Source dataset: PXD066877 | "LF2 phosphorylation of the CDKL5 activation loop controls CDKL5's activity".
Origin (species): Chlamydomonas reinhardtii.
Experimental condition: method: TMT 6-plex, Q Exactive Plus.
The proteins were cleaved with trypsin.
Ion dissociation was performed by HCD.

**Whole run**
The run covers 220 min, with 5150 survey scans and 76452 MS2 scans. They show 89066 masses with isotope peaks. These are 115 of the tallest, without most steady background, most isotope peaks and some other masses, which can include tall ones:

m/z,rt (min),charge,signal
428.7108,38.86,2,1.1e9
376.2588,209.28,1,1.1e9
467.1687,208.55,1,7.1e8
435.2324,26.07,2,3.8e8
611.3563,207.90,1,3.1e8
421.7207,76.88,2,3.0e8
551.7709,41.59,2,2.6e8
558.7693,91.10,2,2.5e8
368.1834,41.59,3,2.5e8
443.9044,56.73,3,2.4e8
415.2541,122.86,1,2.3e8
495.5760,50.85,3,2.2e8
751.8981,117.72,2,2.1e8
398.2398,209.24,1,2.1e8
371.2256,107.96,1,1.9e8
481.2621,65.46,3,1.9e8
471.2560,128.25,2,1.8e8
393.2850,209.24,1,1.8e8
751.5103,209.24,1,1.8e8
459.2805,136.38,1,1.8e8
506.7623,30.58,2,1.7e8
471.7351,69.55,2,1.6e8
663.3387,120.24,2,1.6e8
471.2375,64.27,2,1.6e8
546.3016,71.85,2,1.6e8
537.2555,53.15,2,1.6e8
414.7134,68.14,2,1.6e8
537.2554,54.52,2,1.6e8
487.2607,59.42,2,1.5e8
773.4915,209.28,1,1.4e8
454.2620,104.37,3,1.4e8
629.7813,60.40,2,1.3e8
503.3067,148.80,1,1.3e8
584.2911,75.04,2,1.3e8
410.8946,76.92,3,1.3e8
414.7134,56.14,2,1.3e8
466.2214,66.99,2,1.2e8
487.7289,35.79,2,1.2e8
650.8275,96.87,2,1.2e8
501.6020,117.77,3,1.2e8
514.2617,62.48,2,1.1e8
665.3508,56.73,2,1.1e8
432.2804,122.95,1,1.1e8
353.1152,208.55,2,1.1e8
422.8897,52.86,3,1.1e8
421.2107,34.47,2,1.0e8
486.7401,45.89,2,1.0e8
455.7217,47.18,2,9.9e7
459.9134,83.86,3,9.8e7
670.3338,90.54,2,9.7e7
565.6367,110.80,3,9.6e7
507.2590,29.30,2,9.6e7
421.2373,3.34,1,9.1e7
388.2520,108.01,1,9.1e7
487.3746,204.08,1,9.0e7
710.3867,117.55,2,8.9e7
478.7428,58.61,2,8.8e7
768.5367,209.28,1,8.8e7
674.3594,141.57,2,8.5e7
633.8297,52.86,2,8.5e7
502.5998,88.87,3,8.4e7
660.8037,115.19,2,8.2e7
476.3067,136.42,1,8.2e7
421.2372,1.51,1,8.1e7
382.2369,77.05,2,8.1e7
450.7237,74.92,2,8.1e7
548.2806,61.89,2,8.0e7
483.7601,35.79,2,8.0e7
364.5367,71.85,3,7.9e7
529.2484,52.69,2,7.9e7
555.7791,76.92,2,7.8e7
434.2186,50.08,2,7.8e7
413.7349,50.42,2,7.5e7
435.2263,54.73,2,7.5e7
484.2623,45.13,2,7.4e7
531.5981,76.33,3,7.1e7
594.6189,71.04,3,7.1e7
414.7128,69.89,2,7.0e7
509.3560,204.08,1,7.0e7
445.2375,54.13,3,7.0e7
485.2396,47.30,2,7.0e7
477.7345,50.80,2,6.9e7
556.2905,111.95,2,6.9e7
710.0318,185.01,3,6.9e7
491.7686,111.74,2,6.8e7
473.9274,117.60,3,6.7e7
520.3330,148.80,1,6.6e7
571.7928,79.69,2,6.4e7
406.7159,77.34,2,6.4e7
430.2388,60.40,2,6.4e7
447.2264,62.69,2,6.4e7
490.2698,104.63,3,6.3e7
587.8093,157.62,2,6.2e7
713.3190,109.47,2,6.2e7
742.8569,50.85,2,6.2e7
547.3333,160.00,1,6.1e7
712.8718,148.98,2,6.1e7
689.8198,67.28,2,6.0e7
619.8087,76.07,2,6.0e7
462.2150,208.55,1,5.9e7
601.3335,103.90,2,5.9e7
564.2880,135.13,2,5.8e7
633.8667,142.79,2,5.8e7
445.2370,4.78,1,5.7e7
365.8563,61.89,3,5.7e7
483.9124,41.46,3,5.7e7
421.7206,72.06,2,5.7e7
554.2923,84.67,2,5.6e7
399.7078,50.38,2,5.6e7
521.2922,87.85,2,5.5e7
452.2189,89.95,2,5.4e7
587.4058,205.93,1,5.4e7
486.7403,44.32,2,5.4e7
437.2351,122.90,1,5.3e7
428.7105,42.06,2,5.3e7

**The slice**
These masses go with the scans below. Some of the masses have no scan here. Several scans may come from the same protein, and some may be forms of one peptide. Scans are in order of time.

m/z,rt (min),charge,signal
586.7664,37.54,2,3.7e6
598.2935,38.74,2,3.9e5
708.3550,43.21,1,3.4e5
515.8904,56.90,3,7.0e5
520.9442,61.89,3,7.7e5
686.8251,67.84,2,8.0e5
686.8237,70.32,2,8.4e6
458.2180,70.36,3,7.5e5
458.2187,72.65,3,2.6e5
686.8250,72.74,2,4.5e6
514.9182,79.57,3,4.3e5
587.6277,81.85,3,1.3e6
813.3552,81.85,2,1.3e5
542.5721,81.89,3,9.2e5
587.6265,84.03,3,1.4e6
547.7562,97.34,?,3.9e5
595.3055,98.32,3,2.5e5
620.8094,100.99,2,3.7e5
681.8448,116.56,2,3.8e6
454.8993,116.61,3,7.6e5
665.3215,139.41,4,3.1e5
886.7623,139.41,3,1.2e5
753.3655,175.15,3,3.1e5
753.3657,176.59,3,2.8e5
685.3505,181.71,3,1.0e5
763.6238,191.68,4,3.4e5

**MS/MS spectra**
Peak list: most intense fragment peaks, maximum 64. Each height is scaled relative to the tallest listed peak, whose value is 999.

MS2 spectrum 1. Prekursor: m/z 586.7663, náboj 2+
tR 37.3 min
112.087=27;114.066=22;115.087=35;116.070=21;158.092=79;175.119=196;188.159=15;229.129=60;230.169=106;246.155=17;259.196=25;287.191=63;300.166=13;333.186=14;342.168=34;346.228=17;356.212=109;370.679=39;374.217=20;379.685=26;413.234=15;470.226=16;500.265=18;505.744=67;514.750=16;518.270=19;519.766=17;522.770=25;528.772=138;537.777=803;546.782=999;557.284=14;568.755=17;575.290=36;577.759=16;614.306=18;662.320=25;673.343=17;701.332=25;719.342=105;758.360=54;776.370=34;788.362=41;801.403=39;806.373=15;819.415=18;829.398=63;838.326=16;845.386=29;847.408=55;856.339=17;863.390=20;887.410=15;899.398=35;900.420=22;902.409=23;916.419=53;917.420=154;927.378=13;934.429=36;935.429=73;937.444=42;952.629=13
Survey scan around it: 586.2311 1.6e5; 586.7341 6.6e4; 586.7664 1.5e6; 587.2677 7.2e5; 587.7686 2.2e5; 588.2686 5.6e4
Peak identities: 175.12 -> y(1), 246.16 -> y(2), 374.22 -> y(4), 518.27 -> y(6), 575.29 -> y(7), 662.32 -> y(8), 719.34 -> y(9), 287.19 -> b(1), 856.34 -> b(8), 927.38 -> b(9), 158.09 -> y(1)-NH3, 229.13 -> y(2)-NH3, 300.17 -> y(3)-NH3, 788.36 -> y(10)-H3PO4, 356.21 -> b(2)-H3PO4, 413.23 -> b(3)-H3PO4, 500.27 -> b(4)-H3PO4, 557.28 -> b(5)-H3PO4, 614.31 -> b(6)-H3PO4, 701.33 -> b(7)-H3PO4, 758.36 -> b(8)-H3PO4, 838.33 -> b(8)-H2O, 829.40 -> b(9)-H3PO4, 259.20 -> a(1), 537.78 -> precursor-H3PO4^2, 577.76 -> precursor-H2O^2, 112.09 -> imm R-NH3, 230.17 -> intact tag
Proposed peptide: [TMT6plex]-GS[Phospho]GSGGSGAAR (prob. 0.99)
From: Nephrocystin 3-like N-terminal domain-containing protein (CHLRE_13g563700v5, A0A2K3CZ61)

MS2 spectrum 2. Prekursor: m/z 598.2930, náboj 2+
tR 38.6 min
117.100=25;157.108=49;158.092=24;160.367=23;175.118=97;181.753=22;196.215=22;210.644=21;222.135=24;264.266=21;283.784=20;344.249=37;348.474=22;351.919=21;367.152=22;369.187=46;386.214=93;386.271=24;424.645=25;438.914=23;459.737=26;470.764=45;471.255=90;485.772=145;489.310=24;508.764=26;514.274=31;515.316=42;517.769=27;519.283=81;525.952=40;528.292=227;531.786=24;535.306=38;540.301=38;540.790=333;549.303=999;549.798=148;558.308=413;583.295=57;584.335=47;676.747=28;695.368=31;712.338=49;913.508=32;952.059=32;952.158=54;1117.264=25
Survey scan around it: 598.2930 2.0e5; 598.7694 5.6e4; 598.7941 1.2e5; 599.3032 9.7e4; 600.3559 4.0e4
Peak identities: 175.12 -> y(1), 386.21 -> y(4), 514.27 -> y(5), 386.27 -> b(1), 515.32 -> b(2), 157.11 -> y(1)-H2O, 158.09 -> y(1)-NH3, 369.19 -> y(4)-NH3, 583.30 -> y(6)-H3PO4, 712.34 -> y(7)-H3PO4, 584.34 -> b(3)-H3PO4, 549.30 -> precursor-H3PO4^2
Proposed peptide: [TMT6plex]-RES[Phospho]QPGGR (prob. 0.85)
From: Uncharacterized protein (CHLRE_07g313900v5, A0A2K3DII5)

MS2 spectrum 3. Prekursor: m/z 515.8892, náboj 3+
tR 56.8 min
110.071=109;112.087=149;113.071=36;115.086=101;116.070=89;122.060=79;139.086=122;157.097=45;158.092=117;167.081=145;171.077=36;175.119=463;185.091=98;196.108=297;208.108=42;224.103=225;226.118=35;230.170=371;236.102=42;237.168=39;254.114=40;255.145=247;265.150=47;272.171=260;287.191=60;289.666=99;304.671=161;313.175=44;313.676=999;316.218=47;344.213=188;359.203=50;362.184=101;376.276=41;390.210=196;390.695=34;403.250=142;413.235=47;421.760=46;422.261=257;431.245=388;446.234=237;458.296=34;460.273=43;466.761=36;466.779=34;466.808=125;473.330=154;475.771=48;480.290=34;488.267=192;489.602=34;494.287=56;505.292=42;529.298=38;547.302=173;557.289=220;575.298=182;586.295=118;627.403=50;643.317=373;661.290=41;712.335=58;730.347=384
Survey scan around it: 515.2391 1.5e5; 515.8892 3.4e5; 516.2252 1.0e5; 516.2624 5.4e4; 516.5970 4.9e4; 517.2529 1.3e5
Peak identities: 175.12 -> y(1), 272.17 -> y(2), 359.20 -> y(3), 446.23 -> y(4), 287.19 -> b(1), 344.21 -> b(2), 431.25 -> b(3), 488.27 -> b(4), 575.30 -> b(5), 158.09 -> y(1)-NH3, 255.15 -> y(2)-NH3, 586.30 -> y(6)-CH4SO, 643.32 -> y(7)-CH4SO, 413.24 -> b(3)-H2O, 557.29 -> b(5)-H2O, 316.22 -> a(2), 403.25 -> a(3), 460.27 -> a(4), 547.30 -> a(5), 112.09 -> imm R-NH3, 230.17 -> intact tag
Proposed peptide: [TMT6plex]-GGSGSPS[Phospho]GGM[Oxidation]SSPR (prob. 0.85); else [TMT6plex]-GGSGS[Phospho]PSGGM[Oxidation]SSPR (prob. 0.05); else [TMT6plex]-GGSGSPSGGM[Oxidation]S[Phospho]SPR (prob. 0.05)
Same sequence; the site is what is uncertain.
From: PAS domain-containing protein (CHLRE_08g362100v5, A0A2K3DGM5)

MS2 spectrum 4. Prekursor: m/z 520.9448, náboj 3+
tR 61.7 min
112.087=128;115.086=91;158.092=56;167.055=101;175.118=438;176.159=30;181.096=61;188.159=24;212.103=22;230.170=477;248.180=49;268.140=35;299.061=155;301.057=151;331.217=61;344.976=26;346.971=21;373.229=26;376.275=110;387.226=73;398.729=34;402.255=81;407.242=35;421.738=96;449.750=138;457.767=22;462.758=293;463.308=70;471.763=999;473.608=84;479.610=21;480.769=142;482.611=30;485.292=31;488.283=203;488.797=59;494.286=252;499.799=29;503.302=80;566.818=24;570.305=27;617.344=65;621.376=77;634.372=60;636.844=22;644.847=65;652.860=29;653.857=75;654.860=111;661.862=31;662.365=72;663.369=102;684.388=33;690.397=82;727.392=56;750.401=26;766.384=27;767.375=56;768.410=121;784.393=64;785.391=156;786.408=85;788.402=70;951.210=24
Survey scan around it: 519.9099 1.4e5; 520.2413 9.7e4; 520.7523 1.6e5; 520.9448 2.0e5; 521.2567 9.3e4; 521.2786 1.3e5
Peak identities: 376.28 -> y(1), 463.31 -> y(2), 621.38 -> y(4), 331.22 -> b(1), 402.26 -> b(2), 503.30 -> b(3), 617.34 -> b(4), 387.23 -> b(5)^2, 690.40 -> y(5)-H3PO4, 480.77 -> y(7)-H3PO4^2, 566.82 -> y(9)-H3PO4^2, 485.29 -> b(3)-H2O, 421.74 -> b(6)-H3PO4^2, 488.28 -> precursor-H3PO4^3, 112.09 -> imm R-NH3, 230.17 -> intact tag
Proposed peptide: [TMT6plex]-TATNRS[Phospho]TGSK[TMT6plex] (prob. 0.95)
From: Nephrocystin 3-like N-terminal domain-containing protein (CHLRE_13g563700v5, A0A2K3CZ61)

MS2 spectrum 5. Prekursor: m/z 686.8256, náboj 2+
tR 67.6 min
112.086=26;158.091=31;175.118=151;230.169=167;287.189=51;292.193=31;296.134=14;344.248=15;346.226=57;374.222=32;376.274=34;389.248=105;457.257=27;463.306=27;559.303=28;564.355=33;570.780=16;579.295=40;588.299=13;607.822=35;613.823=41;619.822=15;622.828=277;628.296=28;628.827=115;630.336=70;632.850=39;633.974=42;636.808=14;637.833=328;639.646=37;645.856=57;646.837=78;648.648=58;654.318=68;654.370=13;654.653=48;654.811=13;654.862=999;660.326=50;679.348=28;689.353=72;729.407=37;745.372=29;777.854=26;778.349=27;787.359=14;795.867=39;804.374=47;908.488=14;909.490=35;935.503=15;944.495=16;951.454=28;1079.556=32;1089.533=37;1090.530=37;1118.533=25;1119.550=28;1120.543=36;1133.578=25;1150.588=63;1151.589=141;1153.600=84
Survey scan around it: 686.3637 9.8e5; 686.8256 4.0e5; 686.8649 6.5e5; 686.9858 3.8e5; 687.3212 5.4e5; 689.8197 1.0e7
Peak identities: 175.12 -> y(1), 287.19 -> b(1), 374.22 -> b(2), 559.30 -> b(5), 630.34 -> b(6), 729.41 -> b(7), 944.50 -> b(10), 158.09 -> y(1)-NH3, 346.23 -> a(2), 637.83 -> precursor-H3PO4^2, 112.09 -> imm R-NH3, 230.17 -> intact tag
Proposed peptide: [TMT6plex]-GSGAGAVGGTSS[Phospho]R (prob. 0.65); else [TMT6plex]-GSGAGAVGGTS[Phospho]SR (prob. 0.30)
Same sequence; the site is what is uncertain.
From: PAS domain-containing protein (CHLRE_08g362100v5, A0A2K3DGM5)

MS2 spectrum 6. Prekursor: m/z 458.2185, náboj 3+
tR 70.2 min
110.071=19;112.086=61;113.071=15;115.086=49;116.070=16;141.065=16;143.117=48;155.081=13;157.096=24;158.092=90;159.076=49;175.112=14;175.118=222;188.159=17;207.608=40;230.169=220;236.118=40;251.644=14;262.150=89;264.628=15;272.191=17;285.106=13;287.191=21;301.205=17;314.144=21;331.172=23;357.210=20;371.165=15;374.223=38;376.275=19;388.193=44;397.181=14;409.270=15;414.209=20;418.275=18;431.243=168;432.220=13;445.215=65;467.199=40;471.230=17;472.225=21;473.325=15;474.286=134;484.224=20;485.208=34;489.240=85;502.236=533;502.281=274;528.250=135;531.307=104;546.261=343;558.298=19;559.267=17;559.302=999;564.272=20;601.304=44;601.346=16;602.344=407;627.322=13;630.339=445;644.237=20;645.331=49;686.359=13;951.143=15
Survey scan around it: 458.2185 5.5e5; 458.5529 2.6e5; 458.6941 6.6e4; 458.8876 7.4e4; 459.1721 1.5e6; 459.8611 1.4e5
Peak identities: 175.12 -> y(1), 262.15 -> y(2), 644.24 -> y(6), 287.19 -> b(1), 374.22 -> b(2), 431.24 -> b(3), 502.28 -> b(4), 559.30 -> b(5), 630.34 -> b(6), 158.09 -> y(1)-NH3, 331.17 -> y(3)-H3PO4, 432.22 -> y(4)-H3PO4, 489.24 -> y(5)-H3PO4, 285.11 -> y(5)-H2O^2, 546.26 -> y(6)-H3PO4, 645.33 -> y(7)-H3PO4, 474.29 -> a(4), 531.31 -> a(5), 602.34 -> a(6), 141.07 -> int GT-H2O, 157.10 -> int VG, 159.08 -> int GT, 112.09 -> imm R-NH3, 230.17 -> intact tag
Proposed peptide: [TMT6plex]-GSGAGAVGGTS[Phospho]SR (prob. 0.70); else [TMT6plex]-GSGAGAVGGT[Phospho]SSR (prob. 0.20); else [TMT6plex]-GSGAGAVGGTSS[Phospho]R (prob. 0.10)
Same sequence; the site is what is uncertain.
From: PAS domain-containing protein (CHLRE_08g362100v5, A0A2K3DGM5)

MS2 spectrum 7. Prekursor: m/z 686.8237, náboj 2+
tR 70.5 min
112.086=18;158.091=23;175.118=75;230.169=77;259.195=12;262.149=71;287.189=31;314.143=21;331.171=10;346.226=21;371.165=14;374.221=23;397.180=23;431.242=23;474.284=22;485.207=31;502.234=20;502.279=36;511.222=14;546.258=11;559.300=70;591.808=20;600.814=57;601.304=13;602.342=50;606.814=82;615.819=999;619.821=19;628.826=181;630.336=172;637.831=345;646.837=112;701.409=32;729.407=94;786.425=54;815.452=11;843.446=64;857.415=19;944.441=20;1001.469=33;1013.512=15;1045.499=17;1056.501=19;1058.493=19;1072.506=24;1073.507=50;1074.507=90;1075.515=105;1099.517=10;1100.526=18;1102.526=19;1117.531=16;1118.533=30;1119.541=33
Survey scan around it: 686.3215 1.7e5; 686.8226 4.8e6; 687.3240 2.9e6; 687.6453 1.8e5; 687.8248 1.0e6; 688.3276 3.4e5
Peak identities: 175.12 -> y(1), 262.15 -> y(2), 287.19 -> b(1), 374.22 -> b(2), 431.24 -> b(3), 502.28 -> b(4), 559.30 -> b(5), 630.34 -> b(6), 729.41 -> b(7), 786.43 -> b(8), 843.45 -> b(9), 158.09 -> y(1)-NH3, 331.17 -> y(3)-H3PO4, 546.26 -> y(6)-H3PO4, 1013.51 -> b(11)-H3PO4, 259.20 -> a(1), 346.23 -> a(2), 474.28 -> a(4), 602.34 -> a(6), 701.41 -> a(7), 815.45 -> a(9), 637.83 -> precursor-H3PO4^2, 112.09 -> imm R-NH3, 230.17 -> intact tag
Proposed peptide: [TMT6plex]-GSGAGAVGGTS[Phospho]SR (prob. 0.90); else [TMT6plex]-GSGAGAVGGT[Phospho]SSR (prob. 0.05)
Same sequence; the site is what is uncertain.
From: PAS domain-containing protein (CHLRE_08g362100v5, A0A2K3DGM5)

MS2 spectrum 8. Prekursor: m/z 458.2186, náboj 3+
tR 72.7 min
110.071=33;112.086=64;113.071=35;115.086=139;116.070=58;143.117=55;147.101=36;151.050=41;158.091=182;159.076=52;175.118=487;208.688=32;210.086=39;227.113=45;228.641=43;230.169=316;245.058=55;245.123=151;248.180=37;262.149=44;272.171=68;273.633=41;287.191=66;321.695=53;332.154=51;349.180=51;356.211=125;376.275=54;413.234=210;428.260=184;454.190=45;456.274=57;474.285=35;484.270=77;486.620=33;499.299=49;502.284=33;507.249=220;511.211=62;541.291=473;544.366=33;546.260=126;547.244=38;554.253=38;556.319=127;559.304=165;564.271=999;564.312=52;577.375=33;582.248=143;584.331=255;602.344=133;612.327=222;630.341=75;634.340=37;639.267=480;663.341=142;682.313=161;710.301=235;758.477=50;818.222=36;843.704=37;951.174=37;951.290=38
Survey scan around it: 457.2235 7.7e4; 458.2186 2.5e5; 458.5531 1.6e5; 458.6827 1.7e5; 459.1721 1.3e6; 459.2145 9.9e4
The same neutral mass as scan 7, in a different charge state, but 2 min later. A modification may sit on another residue here, which would move the fragments between the two sites. The peaks in common include scan 7's b(1), y(1) and y(2).
Peak identities: 175.12 -> y(1), 262.15 -> y(2), 349.18 -> y(3), 507.25 -> y(5), 564.27 -> y(6), 663.34 -> y(7), 287.19 -> b(1), 454.19 -> b(2), 511.21 -> b(3), 582.25 -> b(4), 639.27 -> b(5), 710.30 -> b(6), 158.09 -> y(1)-NH3, 245.12 -> y(2)-NH3, 332.15 -> y(3)-NH3, 546.26 -> y(6)-H2O, 547.24 -> y(6)-NH3, 273.63 -> y(6)-H2O^2, 356.21 -> b(2)-H3PO4, 413.23 -> b(3)-H3PO4, 484.27 -> b(4)-H3PO4, 541.29 -> b(5)-H3PO4, 612.33 -> b(6)-H3PO4, 554.25 -> a(4), 682.31 -> a(6), 159.08 -> int GT, 112.09 -> imm R-NH3, 230.17 -> intact tag
Proposed peptide: [TMT6plex]-GS[Phospho]GAGAVGGTSSR (prob. 0.99)
From: PAS domain-containing protein (CHLRE_08g362100v5, A0A2K3DGM5)

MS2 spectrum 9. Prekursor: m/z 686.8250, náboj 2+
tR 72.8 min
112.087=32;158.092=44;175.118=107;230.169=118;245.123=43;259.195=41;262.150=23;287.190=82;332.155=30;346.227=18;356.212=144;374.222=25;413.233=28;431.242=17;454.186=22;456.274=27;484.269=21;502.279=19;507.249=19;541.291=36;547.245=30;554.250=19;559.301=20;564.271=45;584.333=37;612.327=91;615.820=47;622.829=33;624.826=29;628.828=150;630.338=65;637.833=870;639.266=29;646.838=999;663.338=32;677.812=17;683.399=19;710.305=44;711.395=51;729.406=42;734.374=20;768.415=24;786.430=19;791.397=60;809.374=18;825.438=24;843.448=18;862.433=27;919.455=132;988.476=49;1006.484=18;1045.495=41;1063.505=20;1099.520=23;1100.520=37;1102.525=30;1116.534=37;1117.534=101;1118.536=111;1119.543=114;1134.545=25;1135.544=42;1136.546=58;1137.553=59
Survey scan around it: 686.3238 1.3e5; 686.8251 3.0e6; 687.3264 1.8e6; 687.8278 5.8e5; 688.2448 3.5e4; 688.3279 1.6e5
Same neutral mass as scan 8, at another charge and at about the same time. Shared peaks include that scan's b(2), b(5), b(6), y(1), y(2), y(5), y(6) and y(7).
Peak identities: 175.12 -> y(1), 262.15 -> y(2), 507.25 -> y(5), 564.27 -> y(6), 663.34 -> y(7), 734.37 -> y(8), 791.40 -> y(9), 862.43 -> y(10), 919.46 -> y(11), 287.19 -> b(1), 454.19 -> b(2), 639.27 -> b(5), 710.31 -> b(6), 809.37 -> b(7), 158.09 -> y(1)-NH3, 245.12 -> y(2)-NH3, 332.16 -> y(3)-NH3, 547.25 -> y(6)-NH3, 988.48 -> y(12)-H3PO4, 356.21 -> b(2)-H3PO4, 413.23 -> b(3)-H3PO4, 484.27 -> b(4)-H3PO4, 541.29 -> b(5)-H3PO4, 612.33 -> b(6)-H3PO4, 711.40 -> b(7)-H3PO4, 768.42 -> b(8)-H3PO4, 825.44 -> b(9)-H3PO4, 259.20 -> a(1), 637.83 -> precursor-H3PO4^2, 677.81 -> precursor-H2O^2, 112.09 -> imm R-NH3, 230.17 -> intact tag
Proposed peptide: [TMT6plex]-GS[Phospho]GAGAVGGTSSR (prob. 0.99)
From: PAS domain-containing protein (CHLRE_08g362100v5, A0A2K3DGM5)

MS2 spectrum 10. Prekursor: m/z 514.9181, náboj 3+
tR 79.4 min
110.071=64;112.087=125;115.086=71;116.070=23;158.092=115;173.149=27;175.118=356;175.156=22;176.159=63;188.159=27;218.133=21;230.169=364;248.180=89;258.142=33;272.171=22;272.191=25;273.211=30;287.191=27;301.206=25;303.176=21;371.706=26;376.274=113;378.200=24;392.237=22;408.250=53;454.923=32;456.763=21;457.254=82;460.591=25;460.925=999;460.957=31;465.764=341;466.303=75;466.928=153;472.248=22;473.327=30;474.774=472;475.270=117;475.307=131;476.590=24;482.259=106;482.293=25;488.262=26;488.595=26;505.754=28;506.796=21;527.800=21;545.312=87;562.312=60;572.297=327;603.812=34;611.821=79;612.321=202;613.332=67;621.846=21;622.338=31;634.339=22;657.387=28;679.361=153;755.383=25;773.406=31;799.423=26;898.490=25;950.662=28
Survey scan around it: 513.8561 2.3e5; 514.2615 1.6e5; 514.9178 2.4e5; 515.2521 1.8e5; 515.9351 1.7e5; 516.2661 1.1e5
Peak identities: 175.12 -> y(1), 287.19 -> b(1), 572.30 -> b(6), 799.42 -> b(9), 898.49 -> b(10), 527.80 -> b(11)^2, 158.09 -> y(1)-NH3, 562.31 -> b(12)-H3PO4^2, 482.26 -> precursor-H3PO4^3, 112.09 -> imm R-NH3, 230.17 -> intact tag
Proposed peptide: [TMT6plex]-GGGGGGLGGVRS[Phospho]M[Oxidation]R (prob. 0.99)
From: Nephrocystin 3-like N-terminal domain-containing protein (CHLRE_13g563700v5, A0A2K3CZ61)

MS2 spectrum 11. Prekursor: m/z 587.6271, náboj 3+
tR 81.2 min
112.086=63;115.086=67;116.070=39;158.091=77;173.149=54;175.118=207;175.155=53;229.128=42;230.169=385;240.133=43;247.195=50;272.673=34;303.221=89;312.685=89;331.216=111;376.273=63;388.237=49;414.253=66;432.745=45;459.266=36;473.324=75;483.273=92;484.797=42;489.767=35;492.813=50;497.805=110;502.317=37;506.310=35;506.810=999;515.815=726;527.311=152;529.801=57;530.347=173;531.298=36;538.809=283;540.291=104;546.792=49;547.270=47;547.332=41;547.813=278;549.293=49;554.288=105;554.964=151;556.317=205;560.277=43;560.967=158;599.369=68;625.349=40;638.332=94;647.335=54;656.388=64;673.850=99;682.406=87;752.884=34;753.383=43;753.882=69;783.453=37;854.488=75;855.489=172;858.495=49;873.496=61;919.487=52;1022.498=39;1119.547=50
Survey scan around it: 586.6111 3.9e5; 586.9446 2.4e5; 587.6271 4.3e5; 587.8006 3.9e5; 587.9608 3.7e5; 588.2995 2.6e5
Peak identities: 175.12 -> y(1), 459.27 -> y(5), 556.32 -> y(6), 388.24 -> b(2), 272.67 -> b(3)^2, 158.09 -> y(1)-NH3, 229.13 -> y(2)-NH3, 1022.50 -> y(11)-H3PO4, 1119.55 -> y(12)-H3PO4, 560.28 -> y(12)-H3PO4^2, 527.31 -> b(3)-NH3, 312.69 -> b(4)-NH3^2, 432.75 -> b(7)-H3PO4^2, 489.77 -> b(8)-H3PO4^2, 554.29 -> b(9)-H3PO4^2, 638.33 -> b(11)-H3PO4^2, 673.85 -> b(12)-H3PO4^2, 554.96 -> precursor-H3PO4^3, 240.13 -> int PAA, 112.09 -> imm R-NH3, 230.17 -> intact tag
Proposed peptide: [TMT6plex]-SARPPGS[Phospho]NEPAAAAR (prob. 0.99)
From: PAS domain-containing protein (CHLRE_08g362100v5, A0A2K3DGM5)

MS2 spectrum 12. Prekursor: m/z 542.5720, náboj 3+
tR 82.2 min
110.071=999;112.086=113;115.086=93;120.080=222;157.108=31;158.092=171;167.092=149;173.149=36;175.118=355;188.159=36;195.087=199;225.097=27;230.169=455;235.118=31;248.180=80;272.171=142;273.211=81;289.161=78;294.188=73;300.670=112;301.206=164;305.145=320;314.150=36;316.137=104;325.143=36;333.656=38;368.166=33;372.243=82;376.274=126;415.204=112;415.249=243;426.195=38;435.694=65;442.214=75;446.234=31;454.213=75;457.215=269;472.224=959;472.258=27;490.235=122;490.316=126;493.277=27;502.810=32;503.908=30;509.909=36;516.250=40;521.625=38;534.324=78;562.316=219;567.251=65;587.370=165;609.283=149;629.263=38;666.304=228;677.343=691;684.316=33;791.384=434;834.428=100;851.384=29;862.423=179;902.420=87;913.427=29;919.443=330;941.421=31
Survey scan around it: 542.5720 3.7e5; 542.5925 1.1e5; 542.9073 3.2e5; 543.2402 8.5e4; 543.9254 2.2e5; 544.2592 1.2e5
Peak identities: 175.12 -> y(1), 289.16 -> y(3), 301.21 -> b(1), 415.25 -> b(2), 562.32 -> b(3), 677.34 -> b(4), 791.38 -> b(5), 862.42 -> b(6), 919.44 -> b(7), 157.11 -> y(1)-H2O, 158.09 -> y(1)-NH3, 415.20 -> y(5)-H3PO4, 472.22 -> y(6)-H3PO4, 609.28 -> y(7)-H3PO4, 305.15 -> y(7)-H3PO4^2, 666.30 -> y(8)-H3PO4, 333.66 -> y(8)-H3PO4^2, 851.38 -> y(10)-H3PO4, 426.20 -> y(10)-H3PO4^2, 902.42 -> b(7)-NH3, 273.21 -> a(1), 534.32 -> a(3), 834.43 -> a(6), 509.91 -> precursor-H3PO4^3, 167.09 -> int GH-CO, 195.09 -> int GH, 110.07 -> imm H, 112.09 -> imm R-NH3, 120.08 -> imm F, 230.17 -> intact tag
Proposed peptide: [TMT6plex]-ANFDNAGHGGS[Phospho]GGR (prob. 0.99)
From: PAS domain-containing protein (CHLRE_08g362100v5, A0A2K3DGM5)

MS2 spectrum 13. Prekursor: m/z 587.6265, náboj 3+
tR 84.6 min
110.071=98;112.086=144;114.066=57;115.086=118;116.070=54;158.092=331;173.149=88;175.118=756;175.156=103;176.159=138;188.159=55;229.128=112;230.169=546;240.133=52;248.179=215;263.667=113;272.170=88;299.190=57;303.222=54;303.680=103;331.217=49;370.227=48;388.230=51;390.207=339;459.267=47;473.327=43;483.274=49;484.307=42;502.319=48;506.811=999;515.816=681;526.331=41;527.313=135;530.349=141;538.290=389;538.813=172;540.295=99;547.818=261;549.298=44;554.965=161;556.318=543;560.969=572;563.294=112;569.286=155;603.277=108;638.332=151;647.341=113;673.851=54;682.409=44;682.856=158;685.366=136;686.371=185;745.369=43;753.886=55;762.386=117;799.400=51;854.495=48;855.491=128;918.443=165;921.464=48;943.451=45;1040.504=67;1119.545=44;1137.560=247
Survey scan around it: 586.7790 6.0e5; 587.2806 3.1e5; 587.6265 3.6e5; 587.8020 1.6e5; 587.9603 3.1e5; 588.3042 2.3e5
Same precursor as scan 11, but 3 min later. A modification may sit on another residue here, which would move the fragments between the two sites. The peaks in common include scan 11's y(1), y(5) and y(6).
Peak identities: 175.12 -> y(1), 388.23 -> y(4), 459.27 -> y(5), 556.32 -> y(6), 685.37 -> y(7), 799.40 -> y(8), 943.45 -> y(10), 1040.50 -> y(11), 1137.56 -> y(12), 569.29 -> y(12)^2, 647.34 -> y(13)^2, 682.86 -> y(14)^2, 603.28 -> b(9)^2, 158.09 -> y(1)-NH3, 229.13 -> y(2)-NH3, 1119.55 -> y(12)-H2O, 370.23 -> b(2)-H3PO4, 526.33 -> b(3)-H3PO4, 263.67 -> b(3)-H3PO4^2, 638.33 -> b(11)-H3PO4^2, 673.85 -> b(12)-H3PO4^2, 554.97 -> precursor-H3PO4^3, 240.13 -> int PAA, 112.09 -> imm R-NH3, 230.17 -> intact tag
Proposed peptide: [TMT6plex]-S[Phospho]ARPPGSNEPAAAAR (prob. 0.99)
From: PAS domain-containing protein (CHLRE_08g362100v5, A0A2K3DGM5)

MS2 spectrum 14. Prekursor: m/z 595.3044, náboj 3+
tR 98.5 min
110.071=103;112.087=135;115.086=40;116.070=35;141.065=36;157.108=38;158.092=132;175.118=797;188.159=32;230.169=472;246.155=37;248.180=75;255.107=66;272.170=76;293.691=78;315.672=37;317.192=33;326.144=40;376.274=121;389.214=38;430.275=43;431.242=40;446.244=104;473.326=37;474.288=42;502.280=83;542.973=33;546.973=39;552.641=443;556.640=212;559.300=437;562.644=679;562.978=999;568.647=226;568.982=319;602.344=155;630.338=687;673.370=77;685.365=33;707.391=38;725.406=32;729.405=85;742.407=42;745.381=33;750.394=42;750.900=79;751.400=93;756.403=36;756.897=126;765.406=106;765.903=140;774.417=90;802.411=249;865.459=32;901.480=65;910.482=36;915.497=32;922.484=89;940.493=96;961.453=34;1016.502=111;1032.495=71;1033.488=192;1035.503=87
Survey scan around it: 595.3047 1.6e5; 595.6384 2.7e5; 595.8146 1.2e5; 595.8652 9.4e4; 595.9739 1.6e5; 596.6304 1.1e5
Peak identities: 175.12 -> y(1), 246.16 -> y(2), 317.19 -> y(3), 430.28 -> y(4), 293.69 -> y(5)^2, 431.24 -> b(3), 502.28 -> b(4), 559.30 -> b(5), 630.34 -> b(6), 729.41 -> b(7), 157.11 -> y(1)-H2O, 158.09 -> y(1)-NH3, 685.37 -> b(14)-H3PO4^2, 756.40 -> b(16)-H3PO4^2, 474.29 -> a(4), 602.34 -> a(6), 562.64 -> precursor-H3PO4^3, 112.09 -> imm R-NH3, 230.17 -> intact tag, 562.98 -> precursor-H3PO4^3+i
Proposed peptide: [TMT6plex]-GSGAGAVGGTSS[Phospho]RLAAR (prob. 0.40); else [TMT6plex]-GSGAGAVGGTS[Phospho]SRLAAR (prob. 0.35); else [TMT6plex]-GSGAGAVGGT[Phospho]SSRLAAR (prob. 0.25)
Same sequence; the site is what is uncertain.
From: PAS domain-containing protein (CHLRE_08g362100v5, A0A2K3DGM5)

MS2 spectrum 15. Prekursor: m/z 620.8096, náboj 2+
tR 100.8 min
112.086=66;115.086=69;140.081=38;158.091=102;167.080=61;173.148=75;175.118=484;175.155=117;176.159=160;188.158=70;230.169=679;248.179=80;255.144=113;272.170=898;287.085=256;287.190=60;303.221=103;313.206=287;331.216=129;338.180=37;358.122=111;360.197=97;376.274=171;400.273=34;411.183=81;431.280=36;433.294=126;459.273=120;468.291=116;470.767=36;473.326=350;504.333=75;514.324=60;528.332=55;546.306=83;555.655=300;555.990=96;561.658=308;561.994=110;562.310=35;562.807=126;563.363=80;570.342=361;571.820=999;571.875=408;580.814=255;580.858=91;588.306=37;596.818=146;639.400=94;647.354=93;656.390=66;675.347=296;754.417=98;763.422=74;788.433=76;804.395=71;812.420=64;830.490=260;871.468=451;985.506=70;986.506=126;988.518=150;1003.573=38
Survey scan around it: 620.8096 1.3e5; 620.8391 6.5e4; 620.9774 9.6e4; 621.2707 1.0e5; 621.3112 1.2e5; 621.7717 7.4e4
Peak identities: 175.12 -> y(1), 272.17 -> y(2), 331.22 -> b(1), 459.27 -> b(3), 546.31 -> b(4), 675.35 -> b(5), 788.43 -> b(6), 158.09 -> y(1)-NH3, 255.14 -> y(2)-NH3, 468.29 -> y(4)-H3PO4, 812.42 -> y(8)-H3PO4, 871.47 -> b(7)-H3PO4, 303.22 -> a(1), 431.28 -> a(3), 647.35 -> a(5), 571.82 -> precursor-H3PO4^2, 112.09 -> imm R-NH3, 230.17 -> intact tag
Proposed peptide: [TMT6plex]-TGASELT[Phospho]PR (prob. 0.99)
From: Uncharacterized protein (CHLRE_07g313900v5, A0A2K3DII5)

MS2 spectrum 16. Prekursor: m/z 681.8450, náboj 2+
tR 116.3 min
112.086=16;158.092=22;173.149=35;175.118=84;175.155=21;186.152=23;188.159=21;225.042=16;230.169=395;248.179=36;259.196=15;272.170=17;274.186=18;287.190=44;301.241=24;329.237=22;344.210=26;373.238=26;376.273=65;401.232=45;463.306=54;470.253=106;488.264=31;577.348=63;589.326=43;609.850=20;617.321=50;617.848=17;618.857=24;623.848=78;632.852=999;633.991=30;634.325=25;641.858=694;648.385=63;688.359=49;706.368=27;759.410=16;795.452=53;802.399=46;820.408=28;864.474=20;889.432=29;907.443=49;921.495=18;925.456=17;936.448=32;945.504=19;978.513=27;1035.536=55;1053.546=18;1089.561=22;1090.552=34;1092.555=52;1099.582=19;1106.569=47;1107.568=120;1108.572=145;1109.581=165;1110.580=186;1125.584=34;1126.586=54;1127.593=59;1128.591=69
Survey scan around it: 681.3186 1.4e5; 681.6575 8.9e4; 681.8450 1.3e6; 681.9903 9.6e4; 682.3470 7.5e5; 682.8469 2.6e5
Peak identities: 376.27 -> y(1), 463.31 -> y(2), 577.35 -> y(3), 648.39 -> y(4), 795.45 -> y(5), 287.19 -> b(1), 344.21 -> b(2), 401.23 -> b(3), 864.47 -> y(6)-H3PO4, 921.50 -> y(7)-H3PO4, 978.51 -> y(8)-H3PO4, 470.25 -> b(4)-H3PO4, 617.32 -> b(5)-H3PO4, 688.36 -> b(6)-H3PO4, 802.40 -> b(7)-H3PO4, 889.43 -> b(8)-H3PO4, 259.20 -> a(1), 373.24 -> a(3), 632.85 -> precursor-H3PO4^2, 230.17 -> intact tag
Proposed peptide: [TMT6plex]-GGGS[Phospho]FANSK[TMT6plex] (prob. 0.99)
From: PAS domain-containing protein (CHLRE_08g362100v5, A0A2K3DGM5)

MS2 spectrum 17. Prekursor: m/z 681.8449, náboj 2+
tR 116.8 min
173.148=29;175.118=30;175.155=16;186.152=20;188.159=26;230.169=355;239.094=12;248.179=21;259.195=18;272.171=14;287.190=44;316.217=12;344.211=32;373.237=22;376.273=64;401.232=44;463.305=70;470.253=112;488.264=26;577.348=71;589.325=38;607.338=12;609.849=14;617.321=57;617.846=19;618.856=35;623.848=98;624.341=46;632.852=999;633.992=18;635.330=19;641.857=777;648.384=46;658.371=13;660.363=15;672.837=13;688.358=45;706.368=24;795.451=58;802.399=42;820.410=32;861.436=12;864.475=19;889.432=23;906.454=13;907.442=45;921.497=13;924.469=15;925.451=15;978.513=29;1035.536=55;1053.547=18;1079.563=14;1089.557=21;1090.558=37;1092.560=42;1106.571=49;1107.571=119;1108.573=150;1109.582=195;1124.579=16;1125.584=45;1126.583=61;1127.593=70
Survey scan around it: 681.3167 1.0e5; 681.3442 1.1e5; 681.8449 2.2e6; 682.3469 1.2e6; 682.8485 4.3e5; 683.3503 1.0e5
Same precursor as scan 16. The peaks in common include scan 16's b(1), b(2), b(3), y(1), y(2), y(3), y(4) and y(5).
Peak identities: 376.27 -> y(1), 463.31 -> y(2), 577.35 -> y(3), 648.38 -> y(4), 795.45 -> y(5), 287.19 -> b(1), 344.21 -> b(2), 401.23 -> b(3), 864.48 -> y(6)-H3PO4, 921.50 -> y(7)-H3PO4, 978.51 -> y(8)-H3PO4, 470.25 -> b(4)-H3PO4, 617.32 -> b(5)-H3PO4, 688.36 -> b(6)-H3PO4, 802.40 -> b(7)-H3PO4, 889.43 -> b(8)-H3PO4, 259.20 -> a(1), 316.22 -> a(2), 373.24 -> a(3), 632.85 -> precursor-H3PO4^2, 672.84 -> precursor-H2O^2, 230.17 -> intact tag
Proposed peptide: [TMT6plex]-GGGS[Phospho]FANSK[TMT6plex] (prob. 0.99)
From: PAS domain-containing protein (CHLRE_08g362100v5, A0A2K3DGM5)

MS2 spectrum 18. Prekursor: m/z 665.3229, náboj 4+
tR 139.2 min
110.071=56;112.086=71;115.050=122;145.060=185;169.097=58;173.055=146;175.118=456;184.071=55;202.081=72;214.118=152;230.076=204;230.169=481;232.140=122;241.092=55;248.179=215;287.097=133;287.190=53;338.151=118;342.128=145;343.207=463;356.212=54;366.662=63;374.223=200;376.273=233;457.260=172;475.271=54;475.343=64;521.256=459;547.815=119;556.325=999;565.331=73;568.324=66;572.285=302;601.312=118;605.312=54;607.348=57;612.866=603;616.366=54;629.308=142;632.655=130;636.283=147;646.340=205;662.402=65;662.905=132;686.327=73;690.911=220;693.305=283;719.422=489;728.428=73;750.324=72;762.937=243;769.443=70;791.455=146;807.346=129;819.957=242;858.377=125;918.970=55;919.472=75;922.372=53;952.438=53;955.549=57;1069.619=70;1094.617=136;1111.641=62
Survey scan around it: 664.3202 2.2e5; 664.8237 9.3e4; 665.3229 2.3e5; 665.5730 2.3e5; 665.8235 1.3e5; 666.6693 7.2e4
Peak identities: 175.12 -> y(1), 343.21 -> y(3), 565.33 -> y(10)^2, 728.43 -> y(14)^2, 287.19 -> b(1), 374.22 -> b(2), 521.26 -> b(3), 636.28 -> b(4), 693.31 -> b(5), 750.32 -> b(6), 807.35 -> b(7), 922.37 -> b(8), 646.34 -> y(6)-H2O, 1111.64 -> y(10)-H2O, 556.33 -> y(10)-H2O^2, 612.87 -> y(11)-H2O^2, 662.40 -> y(12)-H2O^2, 690.91 -> y(13)-H2O^2, 719.42 -> y(14)-H2O^2, 762.94 -> y(15)-H3PO4^2, 791.46 -> y(16)-H3PO4^2, 819.96 -> y(17)-H3PO4^2, 356.21 -> b(2)-H2O, 457.26 -> b(3)-CH4SO, 572.29 -> b(4)-CH4SO, 629.31 -> b(5)-CH4SO, 686.33 -> b(6)-CH4SO, 858.38 -> b(8)-CH4SO, 115.05 -> int GG, 145.06 -> int N[Deamidated]G-CO, 169.10 -> int PA, 173.06 -> int N[Deamidated]G, 214.12 -> int GGV, 230.08 -> int N[Deamidated]GG, 287.10 -> int N[Deamidated]GGG, 110.07 -> imm H, 112.09 -> imm R-NH3, 230.17 -> intact tag
Proposed peptide: [TMT6plex]-GSM[Oxidation]N[Deamidated]GGGDGGS[Phospho]GGVLPVIRPHSPAR (prob. 0.85)
From: Uncharacterized protein (CHLRE_07g313900v5, A0A2K3DII5)

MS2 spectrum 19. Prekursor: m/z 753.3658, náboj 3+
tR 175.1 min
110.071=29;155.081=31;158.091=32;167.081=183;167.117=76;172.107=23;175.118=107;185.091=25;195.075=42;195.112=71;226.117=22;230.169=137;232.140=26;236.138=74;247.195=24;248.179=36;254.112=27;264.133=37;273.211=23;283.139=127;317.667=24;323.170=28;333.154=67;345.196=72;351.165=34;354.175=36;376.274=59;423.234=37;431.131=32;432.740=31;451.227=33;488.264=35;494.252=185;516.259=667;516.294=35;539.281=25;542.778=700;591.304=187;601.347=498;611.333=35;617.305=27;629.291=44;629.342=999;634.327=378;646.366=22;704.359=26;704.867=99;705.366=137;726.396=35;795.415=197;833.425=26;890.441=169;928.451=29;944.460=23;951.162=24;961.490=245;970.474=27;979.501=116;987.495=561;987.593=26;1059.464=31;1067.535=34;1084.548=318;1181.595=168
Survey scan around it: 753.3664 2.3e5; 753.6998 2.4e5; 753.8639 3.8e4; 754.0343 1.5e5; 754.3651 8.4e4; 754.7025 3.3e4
Peak identities: 175.12 -> y(1), 232.14 -> y(2), 634.33 -> y(6), 317.67 -> y(6)^2, 705.37 -> y(7), 833.43 -> y(8), 890.44 -> y(9), 987.50 -> y(10), 494.25 -> y(10)^2, 1084.55 -> y(11), 542.78 -> y(11)^2, 1181.60 -> y(12), 591.30 -> y(12)^2, 345.20 -> b(1), 516.26 -> b(3), 629.34 -> b(4), 726.40 -> b(5), 158.09 -> y(1)-NH3, 617.31 -> y(6)-NH3, 970.47 -> y(10)-NH3, 611.33 -> b(4)-H2O, 795.42 -> b(6)-H3PO4, 979.50 -> b(8)-H3PO4, 1059.46 -> b(8)-H2O, 488.26 -> a(3), 601.35 -> a(4), 155.08 -> int PG, 167.08 -> int PS-H2O, 167.12 -> int PP-CO, 185.09 -> int PS, 195.11 -> int PP, 283.14 -> int PGQ, 354.18 -> int PGQA, 451.23 -> int PPGQA, 230.17 -> intact tag
Proposed peptide: [TMT6plex]-DGNLPS[Phospho]PSPPPGQAPSAFGR (prob. 0.90); else [TMT6plex]-DGNLPSPS[Phospho]PPPGQAPSAFGR (prob. 0.10)
Same sequence; the site is what is uncertain.
From: Uncharacterized protein (CHLRE_07g313900v5, A0A2K3DII5)

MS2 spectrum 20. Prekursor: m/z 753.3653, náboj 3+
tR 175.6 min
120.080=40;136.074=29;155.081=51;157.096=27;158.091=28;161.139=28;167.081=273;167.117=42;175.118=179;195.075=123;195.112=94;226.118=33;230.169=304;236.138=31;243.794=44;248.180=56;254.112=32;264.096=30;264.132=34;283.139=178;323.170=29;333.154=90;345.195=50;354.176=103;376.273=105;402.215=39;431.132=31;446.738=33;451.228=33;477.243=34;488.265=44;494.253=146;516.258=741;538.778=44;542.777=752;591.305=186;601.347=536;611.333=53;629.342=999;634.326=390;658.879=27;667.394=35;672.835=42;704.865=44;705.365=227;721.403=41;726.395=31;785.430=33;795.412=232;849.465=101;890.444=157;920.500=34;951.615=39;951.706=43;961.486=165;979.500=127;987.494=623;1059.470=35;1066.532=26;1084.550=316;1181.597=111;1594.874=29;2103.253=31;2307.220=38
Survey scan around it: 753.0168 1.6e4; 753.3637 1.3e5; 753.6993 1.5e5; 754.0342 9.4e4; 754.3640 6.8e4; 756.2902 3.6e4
Same precursor as scan 19. Recurring here: scan 19's y(7), y(9), y(10), y(10)^2, y(11), y(11)^2, y(12) and y(12)^2.
Peak identities: 175.12 -> y(1), 634.33 -> y(6), 705.37 -> y(7), 890.44 -> y(9), 987.49 -> y(10), 494.25 -> y(10)^2, 1084.55 -> y(11), 542.78 -> y(11)^2, 1181.60 -> y(12), 591.31 -> y(12)^2, 345.20 -> b(1), 402.22 -> b(2), 516.26 -> b(3), 629.34 -> b(4), 726.40 -> b(5), 158.09 -> y(1)-NH3, 1066.53 -> y(11)-H2O, 611.33 -> b(4)-H2O, 795.41 -> b(6)-H3PO4, 979.50 -> b(8)-H3PO4, 1059.47 -> b(8)-H2O, 488.27 -> a(3), 601.35 -> a(4), 155.08 -> int PG, 167.12 -> int PP-CO, 195.11 -> int PP, 283.14 -> int PGQ, 354.18 -> int PGQA, 451.23 -> int PPGQA, 477.24 -> int PPPGQ, 120.08 -> imm F, 230.17 -> intact tag
Proposed peptide: [TMT6plex]-DGNLPS[Phospho]PSPPPGQAPSAFGR (prob. 0.95)
From: Uncharacterized protein (CHLRE_07g313900v5, A0A2K3DII5)

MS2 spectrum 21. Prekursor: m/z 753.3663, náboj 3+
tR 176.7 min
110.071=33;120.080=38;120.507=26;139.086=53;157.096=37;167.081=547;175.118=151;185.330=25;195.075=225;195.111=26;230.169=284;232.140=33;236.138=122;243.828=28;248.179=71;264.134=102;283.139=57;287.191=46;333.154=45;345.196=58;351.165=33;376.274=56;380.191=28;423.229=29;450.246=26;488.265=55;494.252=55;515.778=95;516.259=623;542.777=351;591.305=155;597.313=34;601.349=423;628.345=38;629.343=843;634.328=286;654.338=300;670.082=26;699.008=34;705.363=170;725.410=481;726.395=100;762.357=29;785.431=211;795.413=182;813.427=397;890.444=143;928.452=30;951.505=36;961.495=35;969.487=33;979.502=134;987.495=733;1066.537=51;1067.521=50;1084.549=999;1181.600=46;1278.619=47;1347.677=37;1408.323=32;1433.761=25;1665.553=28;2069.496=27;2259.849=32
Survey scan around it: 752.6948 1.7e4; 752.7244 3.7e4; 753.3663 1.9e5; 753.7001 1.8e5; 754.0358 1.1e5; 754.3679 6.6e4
Same precursor as scan 19, but 2 min later. A modification may sit on another residue here, which would move the fragments between the two sites. Shared peaks include scan 19's y(7), y(9), y(10), y(10)^2, y(11), y(11)^2, y(12) and y(12)^2.
Peak identities: 175.12 -> y(1), 232.14 -> y(2), 450.25 -> y(4), 634.33 -> y(6), 705.36 -> y(7), 890.44 -> y(9), 987.50 -> y(10), 494.25 -> y(10)^2, 1084.55 -> y(11), 542.78 -> y(11)^2, 1181.60 -> y(12), 591.31 -> y(12)^2, 345.20 -> b(1), 516.26 -> b(3), 629.34 -> b(4), 726.40 -> b(5), 813.43 -> b(6), 969.49 -> y(10)-H2O, 1066.54 -> y(11)-H2O, 1067.52 -> y(11)-NH3, 1347.68 -> y(14)-H3PO4, 795.41 -> b(6)-H2O, 979.50 -> b(8)-H3PO4, 488.27 -> a(3), 601.35 -> a(4), 785.43 -> a(6), 195.11 -> int PP, 283.14 -> int PGQ, 380.19 -> int PPGQ, 120.08 -> imm F, 230.17 -> intact tag
Proposed peptide: [TMT6plex]-DGNLPSPS[Phospho]PPPGQAPSAFGR (prob. 0.98)
From: Uncharacterized protein (CHLRE_07g313900v5, A0A2K3DII5)

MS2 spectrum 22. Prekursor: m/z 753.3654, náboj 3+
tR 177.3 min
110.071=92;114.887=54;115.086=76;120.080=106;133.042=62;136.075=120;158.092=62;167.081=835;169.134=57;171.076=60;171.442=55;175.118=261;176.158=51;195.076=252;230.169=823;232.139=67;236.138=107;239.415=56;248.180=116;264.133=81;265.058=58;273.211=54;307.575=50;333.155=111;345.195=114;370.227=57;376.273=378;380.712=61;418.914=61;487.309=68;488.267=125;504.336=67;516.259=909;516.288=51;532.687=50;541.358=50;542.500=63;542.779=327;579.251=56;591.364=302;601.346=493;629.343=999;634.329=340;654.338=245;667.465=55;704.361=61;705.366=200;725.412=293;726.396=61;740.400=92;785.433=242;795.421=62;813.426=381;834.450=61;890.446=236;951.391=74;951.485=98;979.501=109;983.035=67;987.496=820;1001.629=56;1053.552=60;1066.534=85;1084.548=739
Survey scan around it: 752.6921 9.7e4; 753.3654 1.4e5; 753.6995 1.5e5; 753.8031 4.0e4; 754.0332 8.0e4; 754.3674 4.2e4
Same precursor as scan 20, but 2 min later. A modification may sit on another residue here, which would move the fragments between the two sites. The peaks in common include scan 20's b(5), y(1), y(6), y(7), y(9), y(10), y(11) and y(11)^2.
Peak identities: 175.12 -> y(1), 232.14 -> y(2), 634.33 -> y(6), 705.37 -> y(7), 890.45 -> y(9), 987.50 -> y(10), 1084.55 -> y(11), 542.78 -> y(11)^2, 345.20 -> b(1), 516.26 -> b(3), 629.34 -> b(4), 726.40 -> b(5), 813.43 -> b(6), 158.09 -> y(1)-NH3, 1066.53 -> y(11)-H2O, 795.42 -> b(6)-H2O, 979.50 -> b(8)-H3PO4, 488.27 -> a(3), 601.35 -> a(4), 785.43 -> a(6), 265.06 -> int PS[Phospho], 120.08 -> imm F, 230.17 -> intact tag
Proposed peptide: [TMT6plex]-DGNLPSPS[Phospho]PPPGQAPSAFGR (prob. 0.98)
From: Uncharacterized protein (CHLRE_07g313900v5, A0A2K3DII5)

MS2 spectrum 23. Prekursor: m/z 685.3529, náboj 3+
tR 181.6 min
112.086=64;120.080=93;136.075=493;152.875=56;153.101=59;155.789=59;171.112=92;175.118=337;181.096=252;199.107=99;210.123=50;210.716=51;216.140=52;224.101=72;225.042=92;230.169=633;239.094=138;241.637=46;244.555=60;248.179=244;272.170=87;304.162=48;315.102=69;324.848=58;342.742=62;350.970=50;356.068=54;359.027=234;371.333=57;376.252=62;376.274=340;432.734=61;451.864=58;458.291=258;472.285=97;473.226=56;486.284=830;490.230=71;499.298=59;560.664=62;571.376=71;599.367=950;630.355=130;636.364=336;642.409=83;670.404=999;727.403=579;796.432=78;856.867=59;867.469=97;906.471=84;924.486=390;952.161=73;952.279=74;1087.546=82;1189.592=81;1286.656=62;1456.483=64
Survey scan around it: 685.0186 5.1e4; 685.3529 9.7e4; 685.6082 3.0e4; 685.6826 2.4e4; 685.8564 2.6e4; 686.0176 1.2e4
Peak identities: 175.12 -> y(1), 472.29 -> y(4), 630.36 -> y(6), 727.40 -> y(7), 486.28 -> b(4), 599.37 -> b(5), 670.40 -> b(6), 796.43 -> y(8)-H3PO4, 867.47 -> y(9)-H3PO4, 924.49 -> y(10)-H3PO4, 1087.55 -> y(11)-H3PO4, 458.29 -> a(4), 571.38 -> a(5), 642.41 -> a(6), 171.11 -> int PT-CO, 181.10 -> int PT-H2O, 199.11 -> int PT, 490.23 -> int PTYGA, 112.09 -> imm R-NH3, 136.08 -> imm Y, 230.17 -> intact tag
Proposed peptide: [TMT6plex]-AGGALAPTYGAS[Phospho]PGTSPLR picked at isotope +1 (prob. 0.90)
From: Uncharacterized protein (CHLRE_07g313900v5, A0A2K3DII5)

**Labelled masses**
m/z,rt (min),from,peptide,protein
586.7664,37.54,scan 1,[TMT6plex]-GS[Phospho]GSGGSGAAR,Nephrocystin 3-like N-terminal domain-containing protein (A0A2K3CZ61)
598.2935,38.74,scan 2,[TMT6plex]-RES[Phospho]QPGGR,Uncharacterized protein (A0A2K3DII5)
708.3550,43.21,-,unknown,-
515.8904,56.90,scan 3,[TMT6plex]-GGSGSPS[Phospho]GGM[Oxidation]SSPR (site uncertain),PAS domain-containing protein (A0A2K3DGM5)
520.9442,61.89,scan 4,[TMT6plex]-TATNRS[Phospho]TGSK[TMT6plex],Nephrocystin 3-like N-terminal domain-containing protein (A0A2K3CZ61)
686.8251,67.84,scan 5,[TMT6plex]-GSGAGAVGGTSS[Phospho]R (site uncertain),PAS domain-containing protein (A0A2K3DGM5)
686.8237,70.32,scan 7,[TMT6plex]-GSGAGAVGGTS[Phospho]SR (site uncertain),PAS domain-containing protein (A0A2K3DGM5)
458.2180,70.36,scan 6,[TMT6plex]-GSGAGAVGGTS[Phospho]SR (site uncertain),PAS domain-containing protein (A0A2K3DGM5)
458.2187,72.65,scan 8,[TMT6plex]-GS[Phospho]GAGAVGGTSSR,PAS domain-containing protein (A0A2K3DGM5)
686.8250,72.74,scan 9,[TMT6plex]-GS[Phospho]GAGAVGGTSSR,PAS domain-containing protein (A0A2K3DGM5)
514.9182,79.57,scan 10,[TMT6plex]-GGGGGGLGGVRS[Phospho]M[Oxidation]R,Nephrocystin 3-like N-terminal domain-containing protein (A0A2K3CZ61)
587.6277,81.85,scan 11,[TMT6plex]-SARPPGS[Phospho]NEPAAAAR,PAS domain-containing protein (A0A2K3DGM5)
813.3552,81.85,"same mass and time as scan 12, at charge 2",[TMT6plex]-ANFDNAGHGGS[Phospho]GGR,PAS domain-containing protein (A0A2K3DGM5)
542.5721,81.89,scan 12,[TMT6plex]-ANFDNAGHGGS[Phospho]GGR,PAS domain-containing protein (A0A2K3DGM5)
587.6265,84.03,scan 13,[TMT6plex]-S[Phospho]ARPPGSNEPAAAAR,PAS domain-containing protein (A0A2K3DGM5)
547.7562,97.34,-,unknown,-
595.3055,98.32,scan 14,[TMT6plex]-GSGAGAVGGTSS[Phospho]RLAAR (site uncertain),PAS domain-containing protein (A0A2K3DGM5)
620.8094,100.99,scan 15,[TMT6plex]-TGASELT[Phospho]PR,Uncharacterized protein (A0A2K3DII5)
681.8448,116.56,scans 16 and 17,[TMT6plex]-GGGS[Phospho]FANSK[TMT6plex],PAS domain-containing protein (A0A2K3DGM5)
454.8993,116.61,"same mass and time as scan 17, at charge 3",[TMT6plex]-GGGS[Phospho]FANSK[TMT6plex],PAS domain-containing protein (A0A2K3DGM5)
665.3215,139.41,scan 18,[TMT6plex]-GSM[Oxidation]N[Deamidated]GGGDGGS[Phospho]GGVLPVIRPHSPAR,Uncharacterized protein (A0A2K3DII5)
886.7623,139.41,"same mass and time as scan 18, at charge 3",[TMT6plex]-GSM[Oxidation]N[Deamidated]GGGDGGS[Phospho]GGVLPVIRPHSPAR,Uncharacterized protein (A0A2K3DII5)
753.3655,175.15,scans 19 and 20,[TMT6plex]-DGNLPS[Phospho]PSPPPGQAPSAFGR,Uncharacterized protein (A0A2K3DII5)
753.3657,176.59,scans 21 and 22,[TMT6plex]-DGNLPSPS[Phospho]PPPGQAPSAFGR,Uncharacterized protein (A0A2K3DII5)
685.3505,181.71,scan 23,[TMT6plex]-AGGALAPTYGAS[Phospho]PGTSPLR picked at isotope +1,Uncharacterized protein (A0A2K3DII5)
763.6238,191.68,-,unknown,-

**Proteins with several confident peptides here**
- Scans 1, 4 and 10: 3 peptides of Nephrocystin 3-like N-terminal domain-containing protein (CHLRE_13g563700v5, A0A2K3CZ61). These scans cover residues 623-636, 859-868 and 1384-1394 of its 2328 residues.
- Scans 2, 15, 18, 19, 20, 21, 22 and 23: 5 peptides of Uncharacterized protein (CHLRE_07g313900v5, A0A2K3DII5). These scans cover residues 39-47, 527-534, 558-577, 809-827 and 871-895 of its 1040 residues.
- Scans 3, 5, 6, 7, 8, 9, 11, 12, 13, 14, 16 and 17: 6 peptides of PAS domain-containing protein (CHLRE_08g362100v5, A0A2K3DGM5). These scans cover residues 1370-1383, 1702-1718, 1889-1903, 2300-2313 and 2838-2846 of its 2848 residues.